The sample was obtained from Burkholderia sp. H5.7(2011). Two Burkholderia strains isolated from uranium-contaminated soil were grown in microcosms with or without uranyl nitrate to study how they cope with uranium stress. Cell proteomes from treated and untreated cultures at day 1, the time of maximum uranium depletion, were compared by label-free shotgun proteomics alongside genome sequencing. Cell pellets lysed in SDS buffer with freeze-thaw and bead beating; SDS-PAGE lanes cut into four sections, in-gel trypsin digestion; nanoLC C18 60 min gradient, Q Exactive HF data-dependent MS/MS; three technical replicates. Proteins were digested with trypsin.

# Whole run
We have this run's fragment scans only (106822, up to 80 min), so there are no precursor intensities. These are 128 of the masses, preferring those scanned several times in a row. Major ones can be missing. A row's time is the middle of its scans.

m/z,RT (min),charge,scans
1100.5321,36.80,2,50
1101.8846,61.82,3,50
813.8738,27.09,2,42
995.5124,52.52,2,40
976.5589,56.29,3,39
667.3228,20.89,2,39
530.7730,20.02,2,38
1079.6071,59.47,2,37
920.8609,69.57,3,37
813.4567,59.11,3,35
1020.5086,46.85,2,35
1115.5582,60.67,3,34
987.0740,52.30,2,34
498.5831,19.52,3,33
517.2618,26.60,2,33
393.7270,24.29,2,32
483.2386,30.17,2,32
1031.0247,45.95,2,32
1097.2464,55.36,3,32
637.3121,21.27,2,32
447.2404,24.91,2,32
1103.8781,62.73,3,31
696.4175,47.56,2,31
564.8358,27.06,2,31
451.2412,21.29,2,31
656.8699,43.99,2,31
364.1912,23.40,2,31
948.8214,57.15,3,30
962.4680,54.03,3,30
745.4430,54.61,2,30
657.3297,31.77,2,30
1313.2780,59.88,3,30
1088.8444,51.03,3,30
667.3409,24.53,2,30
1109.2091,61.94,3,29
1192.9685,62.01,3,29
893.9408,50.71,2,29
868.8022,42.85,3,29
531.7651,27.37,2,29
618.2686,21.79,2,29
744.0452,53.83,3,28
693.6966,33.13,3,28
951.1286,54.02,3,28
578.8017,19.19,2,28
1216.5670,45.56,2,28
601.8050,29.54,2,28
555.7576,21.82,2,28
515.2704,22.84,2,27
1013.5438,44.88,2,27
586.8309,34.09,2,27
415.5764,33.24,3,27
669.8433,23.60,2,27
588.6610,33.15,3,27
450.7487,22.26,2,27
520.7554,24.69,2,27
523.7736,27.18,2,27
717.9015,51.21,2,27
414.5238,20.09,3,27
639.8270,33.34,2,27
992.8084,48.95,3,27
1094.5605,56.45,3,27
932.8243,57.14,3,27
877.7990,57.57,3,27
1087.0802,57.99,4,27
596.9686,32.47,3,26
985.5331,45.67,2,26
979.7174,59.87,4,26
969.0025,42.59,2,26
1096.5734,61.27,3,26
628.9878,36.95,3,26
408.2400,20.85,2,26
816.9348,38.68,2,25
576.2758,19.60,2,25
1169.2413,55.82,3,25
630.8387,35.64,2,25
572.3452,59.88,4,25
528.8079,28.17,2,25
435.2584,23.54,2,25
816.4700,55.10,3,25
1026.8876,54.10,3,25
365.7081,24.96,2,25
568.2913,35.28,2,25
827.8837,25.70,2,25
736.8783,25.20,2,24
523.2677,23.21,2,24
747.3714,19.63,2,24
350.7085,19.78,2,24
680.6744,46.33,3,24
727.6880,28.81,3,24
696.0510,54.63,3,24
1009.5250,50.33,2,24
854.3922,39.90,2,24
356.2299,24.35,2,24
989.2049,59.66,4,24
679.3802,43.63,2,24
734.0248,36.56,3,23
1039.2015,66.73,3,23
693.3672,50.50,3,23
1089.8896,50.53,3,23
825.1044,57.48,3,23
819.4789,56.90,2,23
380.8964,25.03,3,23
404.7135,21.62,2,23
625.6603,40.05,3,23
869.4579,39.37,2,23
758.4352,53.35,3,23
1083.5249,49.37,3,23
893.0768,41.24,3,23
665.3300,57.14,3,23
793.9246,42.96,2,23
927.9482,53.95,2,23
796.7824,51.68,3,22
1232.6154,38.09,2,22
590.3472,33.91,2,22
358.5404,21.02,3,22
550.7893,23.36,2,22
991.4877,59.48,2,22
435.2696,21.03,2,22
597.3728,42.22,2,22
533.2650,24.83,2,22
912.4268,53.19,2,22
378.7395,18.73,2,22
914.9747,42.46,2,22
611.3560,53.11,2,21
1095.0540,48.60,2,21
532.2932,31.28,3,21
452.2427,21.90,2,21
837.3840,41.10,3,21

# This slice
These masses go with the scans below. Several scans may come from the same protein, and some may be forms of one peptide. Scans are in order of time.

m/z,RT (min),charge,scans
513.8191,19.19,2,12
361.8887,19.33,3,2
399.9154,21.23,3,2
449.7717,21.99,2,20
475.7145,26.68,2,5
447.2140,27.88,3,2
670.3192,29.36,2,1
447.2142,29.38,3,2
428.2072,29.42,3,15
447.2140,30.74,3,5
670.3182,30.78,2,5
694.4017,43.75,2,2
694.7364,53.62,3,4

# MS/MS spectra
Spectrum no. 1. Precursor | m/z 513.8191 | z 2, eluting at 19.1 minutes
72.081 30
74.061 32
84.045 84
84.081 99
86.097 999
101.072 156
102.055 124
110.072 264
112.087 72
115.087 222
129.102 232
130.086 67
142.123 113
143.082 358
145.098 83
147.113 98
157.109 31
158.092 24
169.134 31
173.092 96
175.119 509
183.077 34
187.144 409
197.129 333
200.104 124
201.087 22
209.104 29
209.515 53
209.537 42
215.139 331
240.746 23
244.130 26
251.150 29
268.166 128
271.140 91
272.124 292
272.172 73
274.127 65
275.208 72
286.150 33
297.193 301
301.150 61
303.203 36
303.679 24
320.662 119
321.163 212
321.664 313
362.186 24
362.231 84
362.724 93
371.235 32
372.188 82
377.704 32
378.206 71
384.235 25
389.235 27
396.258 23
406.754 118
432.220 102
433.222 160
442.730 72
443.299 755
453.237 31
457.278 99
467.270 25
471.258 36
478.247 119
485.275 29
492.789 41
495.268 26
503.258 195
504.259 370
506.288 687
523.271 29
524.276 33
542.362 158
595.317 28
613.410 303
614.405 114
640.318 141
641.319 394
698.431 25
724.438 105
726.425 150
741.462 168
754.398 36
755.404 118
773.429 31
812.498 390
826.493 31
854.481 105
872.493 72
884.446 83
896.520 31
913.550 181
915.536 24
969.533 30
Explained peaks:
- 147.113: y1
- 275.208: y2
- 443.299: y4
- 542.362: y5
- 741.462: y7
- 371.235: y7 2+
- 812.498: y8
- 406.754: y8 2+
- 913.550: y9
- 457.278: y9 2+
- 215.139: b2
- 485.275: b5
- 129.102: y1-H2O
- 130.086: y1-NH3
- 724.438: y7-NH3
- 362.724: y7-NH3 2+
- 896.520: y9-NH3
- 197.129: b2-H2O
- 268.166: b3-H2O
- 187.144: a2
- 271.140: internal-AQA
- 297.193: internal-PAK
- 301.150: internal-TAQ
- 372.188: internal-TAQA
- 396.258: internal-VPAK
- 72.081: Imm-V
- 74.061: Imm-T
- 84.045: Imm-Q-NH3
- 84.081: Imm-K-NH3
- 86.097: Imm-L/I
- 101.072: Imm-Q
Shortlist:
- ITAQAVPAKK (0.99)
From: DNA-binding protein (BGV66_02630, A0A118VFC0, Burkholderia ubonensis)
Likely interfering peptide: RVQQTLQR (2+), giving y1 175.119, b3 384.235, b6 726.425, y6 773.429, b7 854.481, y7 872.493

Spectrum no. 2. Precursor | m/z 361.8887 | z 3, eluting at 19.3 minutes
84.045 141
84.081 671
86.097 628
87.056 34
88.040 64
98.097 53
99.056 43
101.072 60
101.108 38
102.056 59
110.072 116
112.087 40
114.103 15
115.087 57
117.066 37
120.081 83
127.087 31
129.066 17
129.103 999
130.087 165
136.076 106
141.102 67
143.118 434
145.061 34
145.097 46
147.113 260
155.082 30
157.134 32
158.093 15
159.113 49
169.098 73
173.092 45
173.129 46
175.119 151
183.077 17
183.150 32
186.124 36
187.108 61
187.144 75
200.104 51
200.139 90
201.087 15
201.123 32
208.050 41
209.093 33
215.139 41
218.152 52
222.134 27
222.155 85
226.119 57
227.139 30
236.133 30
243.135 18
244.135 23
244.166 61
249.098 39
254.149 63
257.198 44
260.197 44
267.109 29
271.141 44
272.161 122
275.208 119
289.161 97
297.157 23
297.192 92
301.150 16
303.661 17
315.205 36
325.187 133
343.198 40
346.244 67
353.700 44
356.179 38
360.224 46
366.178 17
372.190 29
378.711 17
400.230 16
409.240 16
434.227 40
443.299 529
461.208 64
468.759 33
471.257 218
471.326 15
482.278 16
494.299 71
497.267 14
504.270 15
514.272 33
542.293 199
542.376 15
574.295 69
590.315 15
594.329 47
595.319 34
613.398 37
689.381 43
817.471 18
Compared with scan 1, this peptide measures about 57.02 Da heavier. The peaks in common include scan 1's y1, y2 and y4. Shifted by that mass: scan 1's b2 to 272.161, b5 to 542.293.
Explained peaks:
- 147.113: y1
- 275.208: y2
- 346.244: y3
- 443.299: y4
- 222.155: y4 2+
- 613.398: y6
- 272.161: b2
- 343.198: b3
- 471.257: b4
- 542.293: b5
- 129.103: y1-H2O
- 130.087: y1-NH3
- 257.198: y2-H2O
- 254.149: b2-H2O
- 325.187: b3-H2O
- 143.118: a1
- 244.166: a2
- 315.205: a3
- 271.141: internal-AQA
- 297.192: internal-PAK
- 301.150: internal-TAQ
- 372.190: internal-TAQA
- 84.045: Imm-Q-NH3
- 84.081: Imm-K-NH3
- 86.097: Imm-L/I
- 101.072: Imm-Q
- 101.108: Imm-K
Shortlist:
- [Carbamidomethyl]-ITAQAVPAKK (0.75)
From: DNA-binding protein (BGV66_02630, A0A118VFC0, Burkholderia ubonensis), if the peptide is right

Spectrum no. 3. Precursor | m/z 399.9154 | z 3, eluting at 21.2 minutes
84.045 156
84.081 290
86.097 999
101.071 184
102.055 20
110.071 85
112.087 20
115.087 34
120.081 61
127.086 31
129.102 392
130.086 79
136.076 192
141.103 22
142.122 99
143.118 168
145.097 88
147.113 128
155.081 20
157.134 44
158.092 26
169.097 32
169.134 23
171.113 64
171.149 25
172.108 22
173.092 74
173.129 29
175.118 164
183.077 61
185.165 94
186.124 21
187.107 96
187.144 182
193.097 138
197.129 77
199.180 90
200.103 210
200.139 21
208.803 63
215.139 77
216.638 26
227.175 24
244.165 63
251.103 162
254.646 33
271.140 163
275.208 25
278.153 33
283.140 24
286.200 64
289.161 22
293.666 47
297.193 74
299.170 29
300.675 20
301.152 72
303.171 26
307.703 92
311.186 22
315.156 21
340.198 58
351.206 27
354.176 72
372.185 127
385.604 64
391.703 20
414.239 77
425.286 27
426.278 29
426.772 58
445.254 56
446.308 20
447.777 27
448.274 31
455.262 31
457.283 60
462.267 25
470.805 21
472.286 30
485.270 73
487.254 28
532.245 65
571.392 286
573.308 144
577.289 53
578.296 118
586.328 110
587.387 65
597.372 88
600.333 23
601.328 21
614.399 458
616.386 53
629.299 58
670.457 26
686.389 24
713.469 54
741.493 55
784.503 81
Relative to scan 1, the neutral mass is about 171.10 Da heavier. Shared peaks include scan 1's b2, b5, y1 and y2. Moved by the same mass: that scan's y4 to 614.399 (y5 here), y5 to 713.469 (y6 here).
Explained peaks:
- 147.113: y1
- 275.208: y2
- 446.308: y3
- 614.399: y5
- 307.703: y5 2+
- 713.469: y6
- 784.503: y7
- 215.139: b2
- 414.239: b4
- 485.270: b5
- 462.267: b9 2+
- 129.102: y1-H2O
- 130.086: y1-NH3
- 597.372: y5-NH3
- 448.274: y8-NH3 2+
- 197.129: b2-H2O
- 187.144: a2
- 271.140: internal-AQA
- 283.140: internal-TAQ-H2O
- 299.170: internal-QAV
- 301.152: internal-TAQ
- 340.198: internal-PAK[Carbamyl]
- 372.185: internal-TAQA
- 84.045: Imm-Q-NH3
- 84.081: Imm-K-NH3
- 86.097: Imm-L/I
- 101.071: Imm-Q
Shortlist:
- ITAQAVPAK[Carbamyl]KK (0.85)
From: DNA-binding protein (BGV66_02630, A0A118VFC0, Burkholderia ubonensis)

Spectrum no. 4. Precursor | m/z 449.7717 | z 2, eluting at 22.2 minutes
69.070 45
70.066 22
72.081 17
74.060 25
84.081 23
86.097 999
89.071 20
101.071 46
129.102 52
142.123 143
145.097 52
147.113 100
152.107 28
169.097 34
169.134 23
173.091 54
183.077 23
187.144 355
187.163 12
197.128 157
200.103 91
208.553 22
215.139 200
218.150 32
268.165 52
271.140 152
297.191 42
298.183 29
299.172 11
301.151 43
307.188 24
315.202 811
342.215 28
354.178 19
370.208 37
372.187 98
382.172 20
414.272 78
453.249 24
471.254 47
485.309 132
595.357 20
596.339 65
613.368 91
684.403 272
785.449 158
Against scan 1, the neutral mass is about 128.09 Da lighter. Recurring here: scan 1's b2 and y1. Moved by the same mass, divided by the ion's charge: scan 1's y4 to 315.202 (y3 here), y5 to 414.272 (y4 here), y7 to 613.368 (y6 here), y7 2+ to 307.188 (y6 2+ here), y8 to 684.403 (y7 here).
Explained peaks:
- 147.113: y1
- 218.150: y2
- 315.202: y3
- 414.272: y4
- 485.309: y5
- 613.368: y6
- 307.188: y6 2+
- 684.403: y7
- 785.449: y8
- 215.139: b2
- 129.102: y1-H2O
- 297.191: y3-H2O
- 596.339: y6-NH3
- 197.128: b2-H2O
- 268.165: b3-H2O
- 187.144: a2
- 145.097: internal-TA-CO
- 169.097: internal-PA
- 173.091: internal-TA
- 200.103: internal-AQ
- 271.140: internal-AQA
- 299.172: internal-QAV
- 301.151: internal-TAQ
- 370.208: internal-AQAV
- 372.187: internal-TAQA
- 70.066: Imm-P
- 72.081: Imm-V
- 74.060: Imm-T
- 84.081: Imm-K-NH3
- 86.097: Imm-L/I
- 101.071: Imm-Q
Shortlist:
- ITAQAVPAK (0.99)
From: DNA-binding protein (BGV66_02630, A0A118VFC0, Burkholderia ubonensis)

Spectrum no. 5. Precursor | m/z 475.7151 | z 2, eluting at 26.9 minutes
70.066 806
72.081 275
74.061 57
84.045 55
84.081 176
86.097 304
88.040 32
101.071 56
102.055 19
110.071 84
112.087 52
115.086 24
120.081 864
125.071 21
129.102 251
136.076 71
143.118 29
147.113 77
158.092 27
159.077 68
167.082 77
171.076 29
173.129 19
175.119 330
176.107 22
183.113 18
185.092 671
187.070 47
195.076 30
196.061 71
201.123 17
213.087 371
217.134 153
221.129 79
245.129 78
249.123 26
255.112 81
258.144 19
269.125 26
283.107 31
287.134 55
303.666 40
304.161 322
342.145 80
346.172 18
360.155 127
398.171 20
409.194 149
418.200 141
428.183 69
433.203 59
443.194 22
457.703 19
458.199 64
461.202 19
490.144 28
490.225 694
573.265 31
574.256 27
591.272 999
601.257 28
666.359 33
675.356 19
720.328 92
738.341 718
Explained peaks:
- 175.119: y1
- 304.161: y2
- 433.203: y3
- 490.225: y4
- 591.272: y5
- 738.341: y6
- 418.200: y7 2+
- 213.087: b2
- 360.155: b3
- 461.202: b4
- 158.092: y1-NH3
- 287.134: y2-NH3
- 573.265: y5-H2O
- 720.328: y6-H2O
- 409.194: y7-H2O 2+
- 195.076: b2-H2O
- 342.145: b3-H2O
- 443.194: b4-H2O
- 88.040: a1
- 185.092: a2
- 159.077: internal-TG
- 187.070: internal-GE
- 217.134: internal-PF-CO
- 221.129: internal-FT-CO
- 245.129: internal-PF
- 249.123: internal-FT
- 70.066: Imm-P
- 74.061: Imm-T
- 84.045: Imm-E-H2O
- 102.055: Imm-E
- 112.087: Imm-R-NH3
- 120.081: Imm-F
Shortlist:
- DPFTGEER (0.99)
From: DNA-binding protein (BGV66_02630, A0A118VFC0, Burkholderia ubonensis)

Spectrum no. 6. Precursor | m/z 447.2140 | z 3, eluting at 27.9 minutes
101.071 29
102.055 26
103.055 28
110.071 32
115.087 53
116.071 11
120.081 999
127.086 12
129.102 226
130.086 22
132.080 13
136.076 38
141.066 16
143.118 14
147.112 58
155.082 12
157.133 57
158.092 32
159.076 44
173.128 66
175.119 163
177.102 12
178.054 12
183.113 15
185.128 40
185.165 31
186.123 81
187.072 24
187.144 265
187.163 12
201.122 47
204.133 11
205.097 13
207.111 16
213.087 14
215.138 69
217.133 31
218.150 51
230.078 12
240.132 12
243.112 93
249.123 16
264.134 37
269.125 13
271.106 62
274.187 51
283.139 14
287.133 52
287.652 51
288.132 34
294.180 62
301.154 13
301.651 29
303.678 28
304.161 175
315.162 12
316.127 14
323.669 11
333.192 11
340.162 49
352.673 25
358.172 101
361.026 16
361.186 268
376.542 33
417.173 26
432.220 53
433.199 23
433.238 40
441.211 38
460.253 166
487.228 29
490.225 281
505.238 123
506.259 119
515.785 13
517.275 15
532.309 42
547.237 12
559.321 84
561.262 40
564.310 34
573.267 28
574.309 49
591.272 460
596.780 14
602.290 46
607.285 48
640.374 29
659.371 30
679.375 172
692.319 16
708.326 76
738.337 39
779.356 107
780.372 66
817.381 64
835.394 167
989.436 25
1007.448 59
Relative to scan 5, the neutral mass is about 389.20 Da heavier. Shared peaks include that scan's y1, y2, y3, y4, y5 and y6. Shifted by that mass: scan 5's b2 to 602.290 (b5 here).
Explained peaks:
- 175.119: y1
- 304.161: y2
- 433.199: y3
- 490.225: y4
- 591.272: y5
- 738.337: y6
- 835.394: y7
- 1007.448: y8
- 596.780: y10 2+
- 205.097: b2
- 333.192: b3
- 505.238: b4
- 602.290: b5
- 301.651: b5 2+
- 158.092: y1-NH3
- 287.133: y2-NH3
- 573.267: y5-H2O
- 817.381: y7-H2O
- 989.436: y8-H2O
- 487.228: b4-H2O
- 177.102: a2
- 441.211: prec-H2O 3+
- 141.066: internal-TG-H2O
- 159.076: internal-TG
- 186.123: internal-GK
- 187.072: internal-GE
- 249.123: internal-FT
- 358.172: internal-GKD[Carbamidomethyl]
- 417.173: internal-D[Carbamidomethyl]PF
- 102.055: Imm-E
- 120.081: Imm-F
Shortlist:
- FGKD[Carbamidomethyl]PFTGEER (0.90)
From: DNA-binding protein (BGV66_02630, A0A118VFC0, Burkholderia ubonensis)

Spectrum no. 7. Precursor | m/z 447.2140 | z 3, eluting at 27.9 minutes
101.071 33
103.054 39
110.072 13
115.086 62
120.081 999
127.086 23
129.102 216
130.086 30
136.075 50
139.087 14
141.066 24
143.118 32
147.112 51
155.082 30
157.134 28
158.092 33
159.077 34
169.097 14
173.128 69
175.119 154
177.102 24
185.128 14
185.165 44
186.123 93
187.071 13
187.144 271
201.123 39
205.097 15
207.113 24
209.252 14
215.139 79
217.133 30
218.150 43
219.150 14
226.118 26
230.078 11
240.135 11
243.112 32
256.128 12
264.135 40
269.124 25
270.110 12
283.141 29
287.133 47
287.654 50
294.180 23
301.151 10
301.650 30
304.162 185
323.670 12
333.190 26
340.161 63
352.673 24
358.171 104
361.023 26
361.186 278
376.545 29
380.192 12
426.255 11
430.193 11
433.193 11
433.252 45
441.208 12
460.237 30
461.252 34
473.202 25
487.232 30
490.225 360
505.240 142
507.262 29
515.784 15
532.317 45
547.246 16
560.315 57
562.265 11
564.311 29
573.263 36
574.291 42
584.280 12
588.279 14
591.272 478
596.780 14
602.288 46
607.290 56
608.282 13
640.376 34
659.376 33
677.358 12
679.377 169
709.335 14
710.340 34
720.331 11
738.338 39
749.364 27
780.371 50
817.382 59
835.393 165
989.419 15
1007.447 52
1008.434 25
Same precursor as scan 6 and at about the same time. Shared peaks include scan 6's y1, y2, y4, y5, y6, y7, y8 and y10 2+.
Explained peaks:
- 175.119: y1
- 304.162: y2
- 490.225: y4
- 591.272: y5
- 738.338: y6
- 835.393: y7
- 1007.447: y8
- 596.780: y10 2+
- 205.097: b2
- 333.190: b3
- 505.240: b4
- 602.288: b5
- 301.650: b5 2+
- 749.364: b6
- 158.092: y1-NH3
- 287.133: y2-NH3
- 473.202: y4-NH3
- 573.263: y5-H2O
- 720.331: y6-H2O
- 817.382: y7-H2O
- 487.232: b4-H2O
- 584.280: b5-H2O
- 177.102: a2
- 441.208: prec-H2O 3+
- 141.066: internal-TG-H2O
- 159.077: internal-TG
- 186.123: internal-GK
- 187.071: internal-GE
- 270.110: internal-D[Carbamidomethyl]P
- 301.151: internal-KD[Carbamidomethyl]
- 358.171: internal-GKD[Carbamidomethyl]
- 120.081: Imm-F
Shortlist:
- FGKD[Carbamidomethyl]PFTGEER (0.90)
From: DNA-binding protein (BGV66_02630, A0A118VFC0, Burkholderia ubonensis)

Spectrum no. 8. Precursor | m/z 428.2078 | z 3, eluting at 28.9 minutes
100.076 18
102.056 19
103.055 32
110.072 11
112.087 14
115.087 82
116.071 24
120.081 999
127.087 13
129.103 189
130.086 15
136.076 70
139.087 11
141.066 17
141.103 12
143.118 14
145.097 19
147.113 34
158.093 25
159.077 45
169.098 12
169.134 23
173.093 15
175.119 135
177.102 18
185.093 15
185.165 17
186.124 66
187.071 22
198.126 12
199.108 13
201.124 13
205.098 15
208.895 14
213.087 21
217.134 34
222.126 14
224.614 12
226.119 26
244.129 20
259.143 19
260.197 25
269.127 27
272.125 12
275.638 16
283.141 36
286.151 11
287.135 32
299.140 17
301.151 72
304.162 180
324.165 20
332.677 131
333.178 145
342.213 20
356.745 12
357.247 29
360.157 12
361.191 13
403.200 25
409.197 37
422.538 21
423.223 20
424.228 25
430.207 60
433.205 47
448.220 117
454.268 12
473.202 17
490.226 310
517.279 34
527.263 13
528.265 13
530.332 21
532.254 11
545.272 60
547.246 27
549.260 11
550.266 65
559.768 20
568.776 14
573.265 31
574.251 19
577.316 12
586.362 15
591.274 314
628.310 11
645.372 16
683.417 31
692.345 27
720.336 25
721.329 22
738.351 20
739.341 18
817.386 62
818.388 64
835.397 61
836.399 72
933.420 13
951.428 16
Against scan 6, the neutral mass is about 57.02 Da lighter. The peaks in common include that scan's b2, y1, y2, y3, y4, y5 and y7. Moved by the same mass: scan 6's b4 to 448.220, b5 to 545.272.
Explained peaks:
- 175.119: y1
- 304.162: y2
- 433.205: y3
- 490.226: y4
- 591.274: y5
- 835.397: y7
- 205.098: b2
- 448.220: b4
- 224.614: b4 2+
- 545.272: b5
- 692.345: b6
- 158.093: y1-NH3
- 286.151: y2-H2O
- 287.135: y2-NH3
- 473.202: y4-NH3
- 573.265: y5-H2O
- 574.251: y5-NH3
- 720.336: y6-H2O
- 817.386: y7-H2O
- 409.197: y7-H2O 2+
- 430.207: b4-H2O
- 527.263: b5-H2O
- 177.102: a2
- 517.279: a5
- 141.066: internal-TG-H2O
- 159.077: internal-TG
- 185.093: internal-DP-CO
- 186.124: internal-GK
- 187.071: internal-GE
- 213.087: internal-DP
- 244.129: internal-KD
- 301.151: internal-GKD
- 360.157: internal-DPF
- 403.200: internal-PFTG
- 102.056: Imm-E
- 112.087: Imm-R-NH3
- 120.081: Imm-F
- 818.388: y7-H2O 13C
Shortlist:
- FGKDPFTGEER (0.99)
From: DNA-binding protein (BGV66_02630, A0A118VFC0, Burkholderia ubonensis)

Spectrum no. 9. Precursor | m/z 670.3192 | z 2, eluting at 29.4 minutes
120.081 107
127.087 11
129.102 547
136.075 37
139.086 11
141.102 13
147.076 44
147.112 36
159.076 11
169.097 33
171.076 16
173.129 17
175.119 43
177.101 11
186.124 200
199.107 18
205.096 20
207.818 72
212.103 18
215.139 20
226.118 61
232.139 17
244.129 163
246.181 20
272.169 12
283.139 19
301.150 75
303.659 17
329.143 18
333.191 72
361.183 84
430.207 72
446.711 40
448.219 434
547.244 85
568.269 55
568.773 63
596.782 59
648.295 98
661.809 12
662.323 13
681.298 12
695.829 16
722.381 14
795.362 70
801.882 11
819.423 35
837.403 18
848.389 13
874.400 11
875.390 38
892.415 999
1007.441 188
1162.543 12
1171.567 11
Same neutral mass as scan 6, in a different charge state. A modification may sit on another residue here, which would move the fragments between the two sites. The peaks in common include that scan's b2, b3, y1, y8 and y10 2+.
Explained peaks:
- 175.119: y1
- 361.183: y2
- 547.244: y4
- 648.295: y5
- 795.362: y6
- 892.415: y7
- 446.711: y7 2+
- 1007.441: y8
- 568.269: y9 2+
- 596.782: y10 2+
- 205.096: b2
- 333.191: b3
- 448.219: b4
- 874.400: y7-H2O
- 875.390: y7-NH3
- 430.207: b4-H2O
- 177.101: a2
- 661.809: prec-NH3 2+
- 159.076: internal-TG
- 186.124: internal-GK
- 244.129: internal-KD
- 301.150: internal-GKD
- 120.081: Imm-F
- 568.773: y9 2+ 13C
Shortlist:
- FGKDPFTGEE[Carbamidomethyl]R (0.70)
From: DNA-binding protein (BGV66_02630, A0A118VFC0, Burkholderia ubonensis), if the peptide is right

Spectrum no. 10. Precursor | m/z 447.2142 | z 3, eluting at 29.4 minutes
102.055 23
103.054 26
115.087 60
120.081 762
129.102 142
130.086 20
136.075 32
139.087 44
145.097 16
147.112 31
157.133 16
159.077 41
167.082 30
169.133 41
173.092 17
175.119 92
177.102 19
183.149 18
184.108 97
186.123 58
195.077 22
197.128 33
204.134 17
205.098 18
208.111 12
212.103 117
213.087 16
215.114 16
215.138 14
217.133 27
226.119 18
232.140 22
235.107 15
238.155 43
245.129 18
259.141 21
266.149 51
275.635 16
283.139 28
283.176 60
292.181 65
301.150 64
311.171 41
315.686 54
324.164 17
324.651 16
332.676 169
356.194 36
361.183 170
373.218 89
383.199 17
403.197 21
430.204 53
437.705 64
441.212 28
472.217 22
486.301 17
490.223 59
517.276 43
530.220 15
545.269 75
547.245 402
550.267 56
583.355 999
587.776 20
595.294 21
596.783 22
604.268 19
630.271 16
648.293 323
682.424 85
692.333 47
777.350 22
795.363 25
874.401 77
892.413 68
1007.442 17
Same precursor as scan 6. A modification may sit on another residue here, which would move the fragments between the two sites. Recurring here: scan 6's b2, y1, y8 and y10 2+.
Explained peaks:
- 175.119: y1
- 361.183: y2
- 490.223: y3
- 547.245: y4
- 648.293: y5
- 324.651: y5 2+
- 795.363: y6
- 892.413: y7
- 1007.442: y8
- 596.783: y10 2+
- 205.098: b2
- 545.269: b5
- 692.333: b6
- 472.217: y3-H2O
- 530.220: y4-NH3
- 777.350: y6-H2O
- 874.401: y7-H2O
- 437.705: y7-H2O 2+
- 587.776: y10-H2O 2+
- 430.204: b4-H2O
- 177.102: a2
- 517.276: a5
- 441.212: prec-H2O 3+
- 159.077: internal-TG
- 186.123: internal-GK
- 213.087: internal-DP
- 217.133: internal-PF-CO
- 245.129: internal-PF
- 301.150: internal-GKD
- 403.197: internal-PFTG
- 102.055: Imm-E
- 120.081: Imm-F
Shortlist:
- FGKDPFTGEE[Carbamidomethyl]R (0.70)
From: DNA-binding protein (BGV66_02630, A0A118VFC0, Burkholderia ubonensis), if the peptide is right

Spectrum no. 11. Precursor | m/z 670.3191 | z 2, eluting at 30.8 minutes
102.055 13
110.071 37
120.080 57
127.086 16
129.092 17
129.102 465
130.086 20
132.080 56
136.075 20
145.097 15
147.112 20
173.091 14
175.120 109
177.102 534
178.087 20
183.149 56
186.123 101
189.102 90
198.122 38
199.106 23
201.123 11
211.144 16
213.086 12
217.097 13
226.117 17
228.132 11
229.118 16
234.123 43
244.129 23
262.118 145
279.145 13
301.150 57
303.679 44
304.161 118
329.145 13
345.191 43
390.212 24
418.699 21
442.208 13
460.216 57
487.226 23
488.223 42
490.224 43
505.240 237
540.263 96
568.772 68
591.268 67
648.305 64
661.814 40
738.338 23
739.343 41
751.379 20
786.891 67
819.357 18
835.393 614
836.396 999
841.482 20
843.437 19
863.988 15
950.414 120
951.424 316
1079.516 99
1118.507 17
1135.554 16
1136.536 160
Same neutral mass as scan 6, in a different charge state, but 3 min later. A modification may sit on another residue here, which would move the fragments between the two sites. The peaks in common include that scan's b4, y1, y2, y4, y5, y6 and y7.
Explained peaks:
- 175.120: y1
- 304.161: y2
- 490.224: y4
- 591.268: y5
- 738.338: y6
- 835.393: y7
- 950.414: y8
- 262.118: b2
- 390.212: b3
- 505.240: b4
- 1118.507: y10-NH3
- 487.226: b4-H2O
- 177.102: a1
- 234.123: a2
- 186.123: internal-GK
- 213.086: internal-DP
- 244.129: internal-KD
- 301.150: internal-GKD
- 102.055: Imm-E
- 120.080: Imm-F
Shortlist:
- [Carbamidomethyl]-FGKDPFTGEER (0.70)
From: DNA-binding protein (BGV66_02630, A0A118VFC0, Burkholderia ubonensis), if the peptide is right

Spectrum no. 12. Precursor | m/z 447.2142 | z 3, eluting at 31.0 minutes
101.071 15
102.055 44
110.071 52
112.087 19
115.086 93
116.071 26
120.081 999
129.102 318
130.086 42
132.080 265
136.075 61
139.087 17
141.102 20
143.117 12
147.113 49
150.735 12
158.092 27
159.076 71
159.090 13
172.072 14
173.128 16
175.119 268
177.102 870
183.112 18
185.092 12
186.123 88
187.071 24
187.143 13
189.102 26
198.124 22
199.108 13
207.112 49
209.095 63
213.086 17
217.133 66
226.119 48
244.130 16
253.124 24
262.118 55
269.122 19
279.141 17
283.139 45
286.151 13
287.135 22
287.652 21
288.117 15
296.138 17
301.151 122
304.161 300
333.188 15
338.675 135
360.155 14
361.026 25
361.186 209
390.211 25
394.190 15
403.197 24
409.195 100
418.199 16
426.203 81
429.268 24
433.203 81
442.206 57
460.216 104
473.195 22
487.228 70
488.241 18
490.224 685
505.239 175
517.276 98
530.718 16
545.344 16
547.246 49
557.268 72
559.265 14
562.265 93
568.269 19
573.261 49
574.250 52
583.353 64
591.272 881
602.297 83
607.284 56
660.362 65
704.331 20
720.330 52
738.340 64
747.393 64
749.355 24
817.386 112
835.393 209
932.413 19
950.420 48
Same precursor as scan 6, but 3 min later. A modification may sit on another residue here, which would move the fragments between the two sites. Recurring here: that scan's b5, y1, y2, y3, y4, y5, y6 and y7.
Explained peaks:
- 175.119: y1
- 304.161: y2
- 433.203: y3
- 490.224: y4
- 591.272: y5
- 296.138: y5 2+
- 738.340: y6
- 835.393: y7
- 418.199: y7 2+
- 950.420: y8
- 568.269: y10 2+
- 262.118: b2
- 390.211: b3
- 505.239: b4
- 253.124: b4 2+
- 602.297: b5
- 749.355: b6
- 158.092: y1-NH3
- 286.151: y2-H2O
- 287.135: y2-NH3
- 473.195: y4-NH3
- 573.261: y5-H2O
- 574.250: y5-NH3
- 720.330: y6-H2O
- 817.386: y7-H2O
- 409.195: y7-H2O 2+
- 932.413: y8-H2O
- 559.265: y10-H2O 2+
- 487.228: b4-H2O
- 177.102: a1
- 159.076: internal-TG
- 185.092: internal-DP-CO
- 186.123: internal-GK
- 187.071: internal-GE
- 213.086: internal-DP
- 244.130: internal-KD
- 288.117: internal-TGE
- 301.151: internal-GKD
- 360.155: internal-DPF
- 403.197: internal-PFTG
- 102.055: Imm-E
- 112.087: Imm-R-NH3
- 120.081: Imm-F
Shortlist:
- [Carbamidomethyl]-FGKDPFTGEER (0.90)
From: DNA-binding protein (BGV66_02630, A0A118VFC0, Burkholderia ubonensis)

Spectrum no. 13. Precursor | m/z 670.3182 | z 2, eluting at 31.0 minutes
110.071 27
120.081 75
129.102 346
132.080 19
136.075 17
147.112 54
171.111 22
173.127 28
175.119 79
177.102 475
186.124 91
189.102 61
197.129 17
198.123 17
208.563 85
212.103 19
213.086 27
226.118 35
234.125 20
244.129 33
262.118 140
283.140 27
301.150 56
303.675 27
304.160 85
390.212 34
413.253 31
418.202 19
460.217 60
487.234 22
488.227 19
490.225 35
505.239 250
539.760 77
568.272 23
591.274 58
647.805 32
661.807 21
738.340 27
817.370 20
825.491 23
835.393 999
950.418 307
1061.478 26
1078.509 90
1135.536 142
Same neutral mass as scan 12, at another charge and at about the same time. Recurring here: that scan's y2, y4, y5, y6, y7, y7 2+, y8 and y10 2+.
Explained peaks:
- 175.119: y1
- 304.160: y2
- 490.225: y4
- 591.274: y5
- 738.340: y6
- 835.393: y7
- 418.202: y7 2+
- 950.418: y8
- 1078.509: y9
- 539.760: y9 2+
- 1135.536: y10
- 568.272: y10 2+
- 262.118: b2
- 390.212: b3
- 505.239: b4
- 1061.478: y9-NH3
- 487.234: b4-H2O
- 177.102: a1
- 234.125: a2
- 661.807: prec-NH3 2+
- 186.124: internal-GK
- 213.086: internal-DP
- 244.129: internal-KD
- 301.150: internal-GKD
- 120.081: Imm-F
Shortlist:
- [Carbamidomethyl]-FGKDPFTGEER (0.85)
From: DNA-binding protein (BGV66_02630, A0A118VFC0, Burkholderia ubonensis)

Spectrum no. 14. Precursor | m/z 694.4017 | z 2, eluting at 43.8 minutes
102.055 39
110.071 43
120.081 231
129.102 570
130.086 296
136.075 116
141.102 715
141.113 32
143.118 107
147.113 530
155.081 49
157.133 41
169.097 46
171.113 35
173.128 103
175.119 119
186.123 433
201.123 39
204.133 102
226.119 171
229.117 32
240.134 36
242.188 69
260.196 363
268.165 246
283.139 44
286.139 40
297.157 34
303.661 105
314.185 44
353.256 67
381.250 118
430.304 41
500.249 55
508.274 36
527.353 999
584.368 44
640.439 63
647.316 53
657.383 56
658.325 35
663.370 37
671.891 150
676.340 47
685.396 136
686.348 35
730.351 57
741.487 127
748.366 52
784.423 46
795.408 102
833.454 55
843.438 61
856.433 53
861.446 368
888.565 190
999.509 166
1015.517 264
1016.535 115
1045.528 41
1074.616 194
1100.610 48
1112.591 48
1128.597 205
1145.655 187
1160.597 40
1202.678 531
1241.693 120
Explained peaks:
- 147.113: y1
- 260.196: y2
- 430.304: y4
- 527.353: y5
- 640.439: y6
- 741.487: y7
- 888.565: y8
- 1074.616: y10
- 1145.655: y11
- 1202.678: y12
- 314.185: b3
- 500.249: b5
- 647.316: b6
- 748.366: b7
- 861.446: b8
- 1015.517: b10
- 508.274: b10 2+
- 1128.597: b11
- 1241.693: b12
- 129.102: y1-H2O
- 130.086: y1-NH3
- 242.188: y2-H2O
- 226.119: b2-NH3
- 297.157: b3-NH3
- 730.351: b7-H2O
- 843.438: b8-H2O
- 833.454: a8
- 1100.610: a11
- 685.396: prec-H2O 2+
- 143.118: internal-GL-CO
- 155.081: internal-PG
- 171.113: internal-GL
- 268.165: internal-LPG
- 381.250: internal-LPGL
- 102.055: Imm-E
- 120.081: Imm-F
Shortlist:
- K[Carbamidomethyl]GAGEFTLPGLLK (0.60)
- [Carbamidomethyl]-KGAGEFTLPGLLK (0.30)
Localization is not certain.
From: DNA-binding protein (BGV66_02630, A0A118VFC0, Burkholderia ubonensis)

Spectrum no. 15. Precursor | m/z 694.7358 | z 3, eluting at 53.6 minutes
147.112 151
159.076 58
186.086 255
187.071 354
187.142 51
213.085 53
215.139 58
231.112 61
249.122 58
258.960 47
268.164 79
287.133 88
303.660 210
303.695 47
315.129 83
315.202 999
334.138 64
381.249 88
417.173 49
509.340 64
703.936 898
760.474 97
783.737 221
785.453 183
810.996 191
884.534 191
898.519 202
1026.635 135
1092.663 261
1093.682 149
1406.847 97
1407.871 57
Compared with scan 4, the neutral mass is about 1183.66 Da heavier. Shared peaks include that scan's y1, y3 and y8.
Explained peaks:
- 147.112: y1
- 315.202: y3
- 785.453: y8
- 898.519: y9
- 1026.635: y10
- 1406.847: y14
- 703.936: y14 2+
- 760.474: y15 2+
- 810.996: y16 2+
- 884.534: y17 2+
- 186.086: b3
- 315.129: b4
- 287.133: a4
- 159.076: internal-GE-CO
- 187.071: internal-GE
- 187.142: internal-TL-CO
- 215.139: internal-TL
- 231.112: internal-FT-H2O
- 249.122: internal-FT
- 268.164: internal-LPG
- 334.138: internal-GEF
- 381.249: internal-LPGL
- 509.340: internal-PGLLK
Shortlist:
- GAGEFTLPGLLKITAQAVPAK (0.99)
From: DNA-binding protein (BGV66_02630, A0A118VFC0, Burkholderia ubonensis)

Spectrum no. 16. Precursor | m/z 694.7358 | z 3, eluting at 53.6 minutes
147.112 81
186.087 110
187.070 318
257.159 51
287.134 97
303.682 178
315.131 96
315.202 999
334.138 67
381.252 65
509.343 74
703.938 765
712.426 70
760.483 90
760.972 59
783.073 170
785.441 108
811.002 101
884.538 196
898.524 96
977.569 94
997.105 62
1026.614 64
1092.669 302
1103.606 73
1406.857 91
Same precursor as scan 15 and at about the same time. Recurring here: that scan's y8, y9, y10, y14, y14 2+, y15 2+, y16 2+ and y17 2+.
Explained peaks:
- 147.112: y1
- 315.202: y3
- 785.441: y8
- 898.524: y9
- 1026.614: y10
- 1406.857: y14
- 703.938: y14 2+
- 760.483: y15 2+
- 811.002: y16 2+
- 884.538: y17 2+
- 977.569: y19 2+
- 186.087: b3
- 315.131: b4
- 287.134: a4
- 187.070: internal-GE
- 334.138: internal-GEF
- 509.343: internal-PGLLK
Shortlist:
- GAGEFTLPGLLKITAQAVPAK (0.99)
From: DNA-binding protein (BGV66_02630, A0A118VFC0, Burkholderia ubonensis)

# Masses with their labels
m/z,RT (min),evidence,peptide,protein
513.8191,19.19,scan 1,ITAQAVPAKK,DNA-binding protein (A0A118VFC0)
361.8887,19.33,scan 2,[Carbamidomethyl]-ITAQAVPAKK (uncertain),"DNA-binding protein (A0A118VFC0), if the peptide is right"
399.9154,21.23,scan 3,ITAQAVPAK[Carbamyl]KK,DNA-binding protein (A0A118VFC0)
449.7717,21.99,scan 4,ITAQAVPAK,DNA-binding protein (A0A118VFC0)
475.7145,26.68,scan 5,DPFTGEER,DNA-binding protein (A0A118VFC0)
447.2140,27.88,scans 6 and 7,FGKD[Carbamidomethyl]PFTGEER,DNA-binding protein (A0A118VFC0)
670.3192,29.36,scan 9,FGKDPFTGEE[Carbamidomethyl]R (uncertain),"DNA-binding protein (A0A118VFC0), if the peptide is right"
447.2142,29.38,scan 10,FGKDPFTGEE[Carbamidomethyl]R (uncertain),"DNA-binding protein (A0A118VFC0), if the peptide is right"
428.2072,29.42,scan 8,FGKDPFTGEER,DNA-binding protein (A0A118VFC0)
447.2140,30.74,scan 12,[Carbamidomethyl]-FGKDPFTGEER,DNA-binding protein (A0A118VFC0)
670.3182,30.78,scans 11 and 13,[Carbamidomethyl]-FGKDPFTGEER,DNA-binding protein (A0A118VFC0)
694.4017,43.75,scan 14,K[Carbamidomethyl]GAGEFTLPGLLK (site uncertain),DNA-binding protein (A0A118VFC0)
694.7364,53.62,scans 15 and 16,GAGEFTLPGLLKITAQAVPAK,DNA-binding protein (A0A118VFC0)

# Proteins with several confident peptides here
- Scans 1, 3, 4, 5, 6, 7, 8, 12, 13, 14, 15 and 16: 7 peptides of DNA-binding protein (BGV66_02630, A0A118VFC0, Burkholderia ubonensis). These scans cover residues 88-111 and 113-123 of its 147 residues. Scans 2, 9, 10 and 11 may belong here too.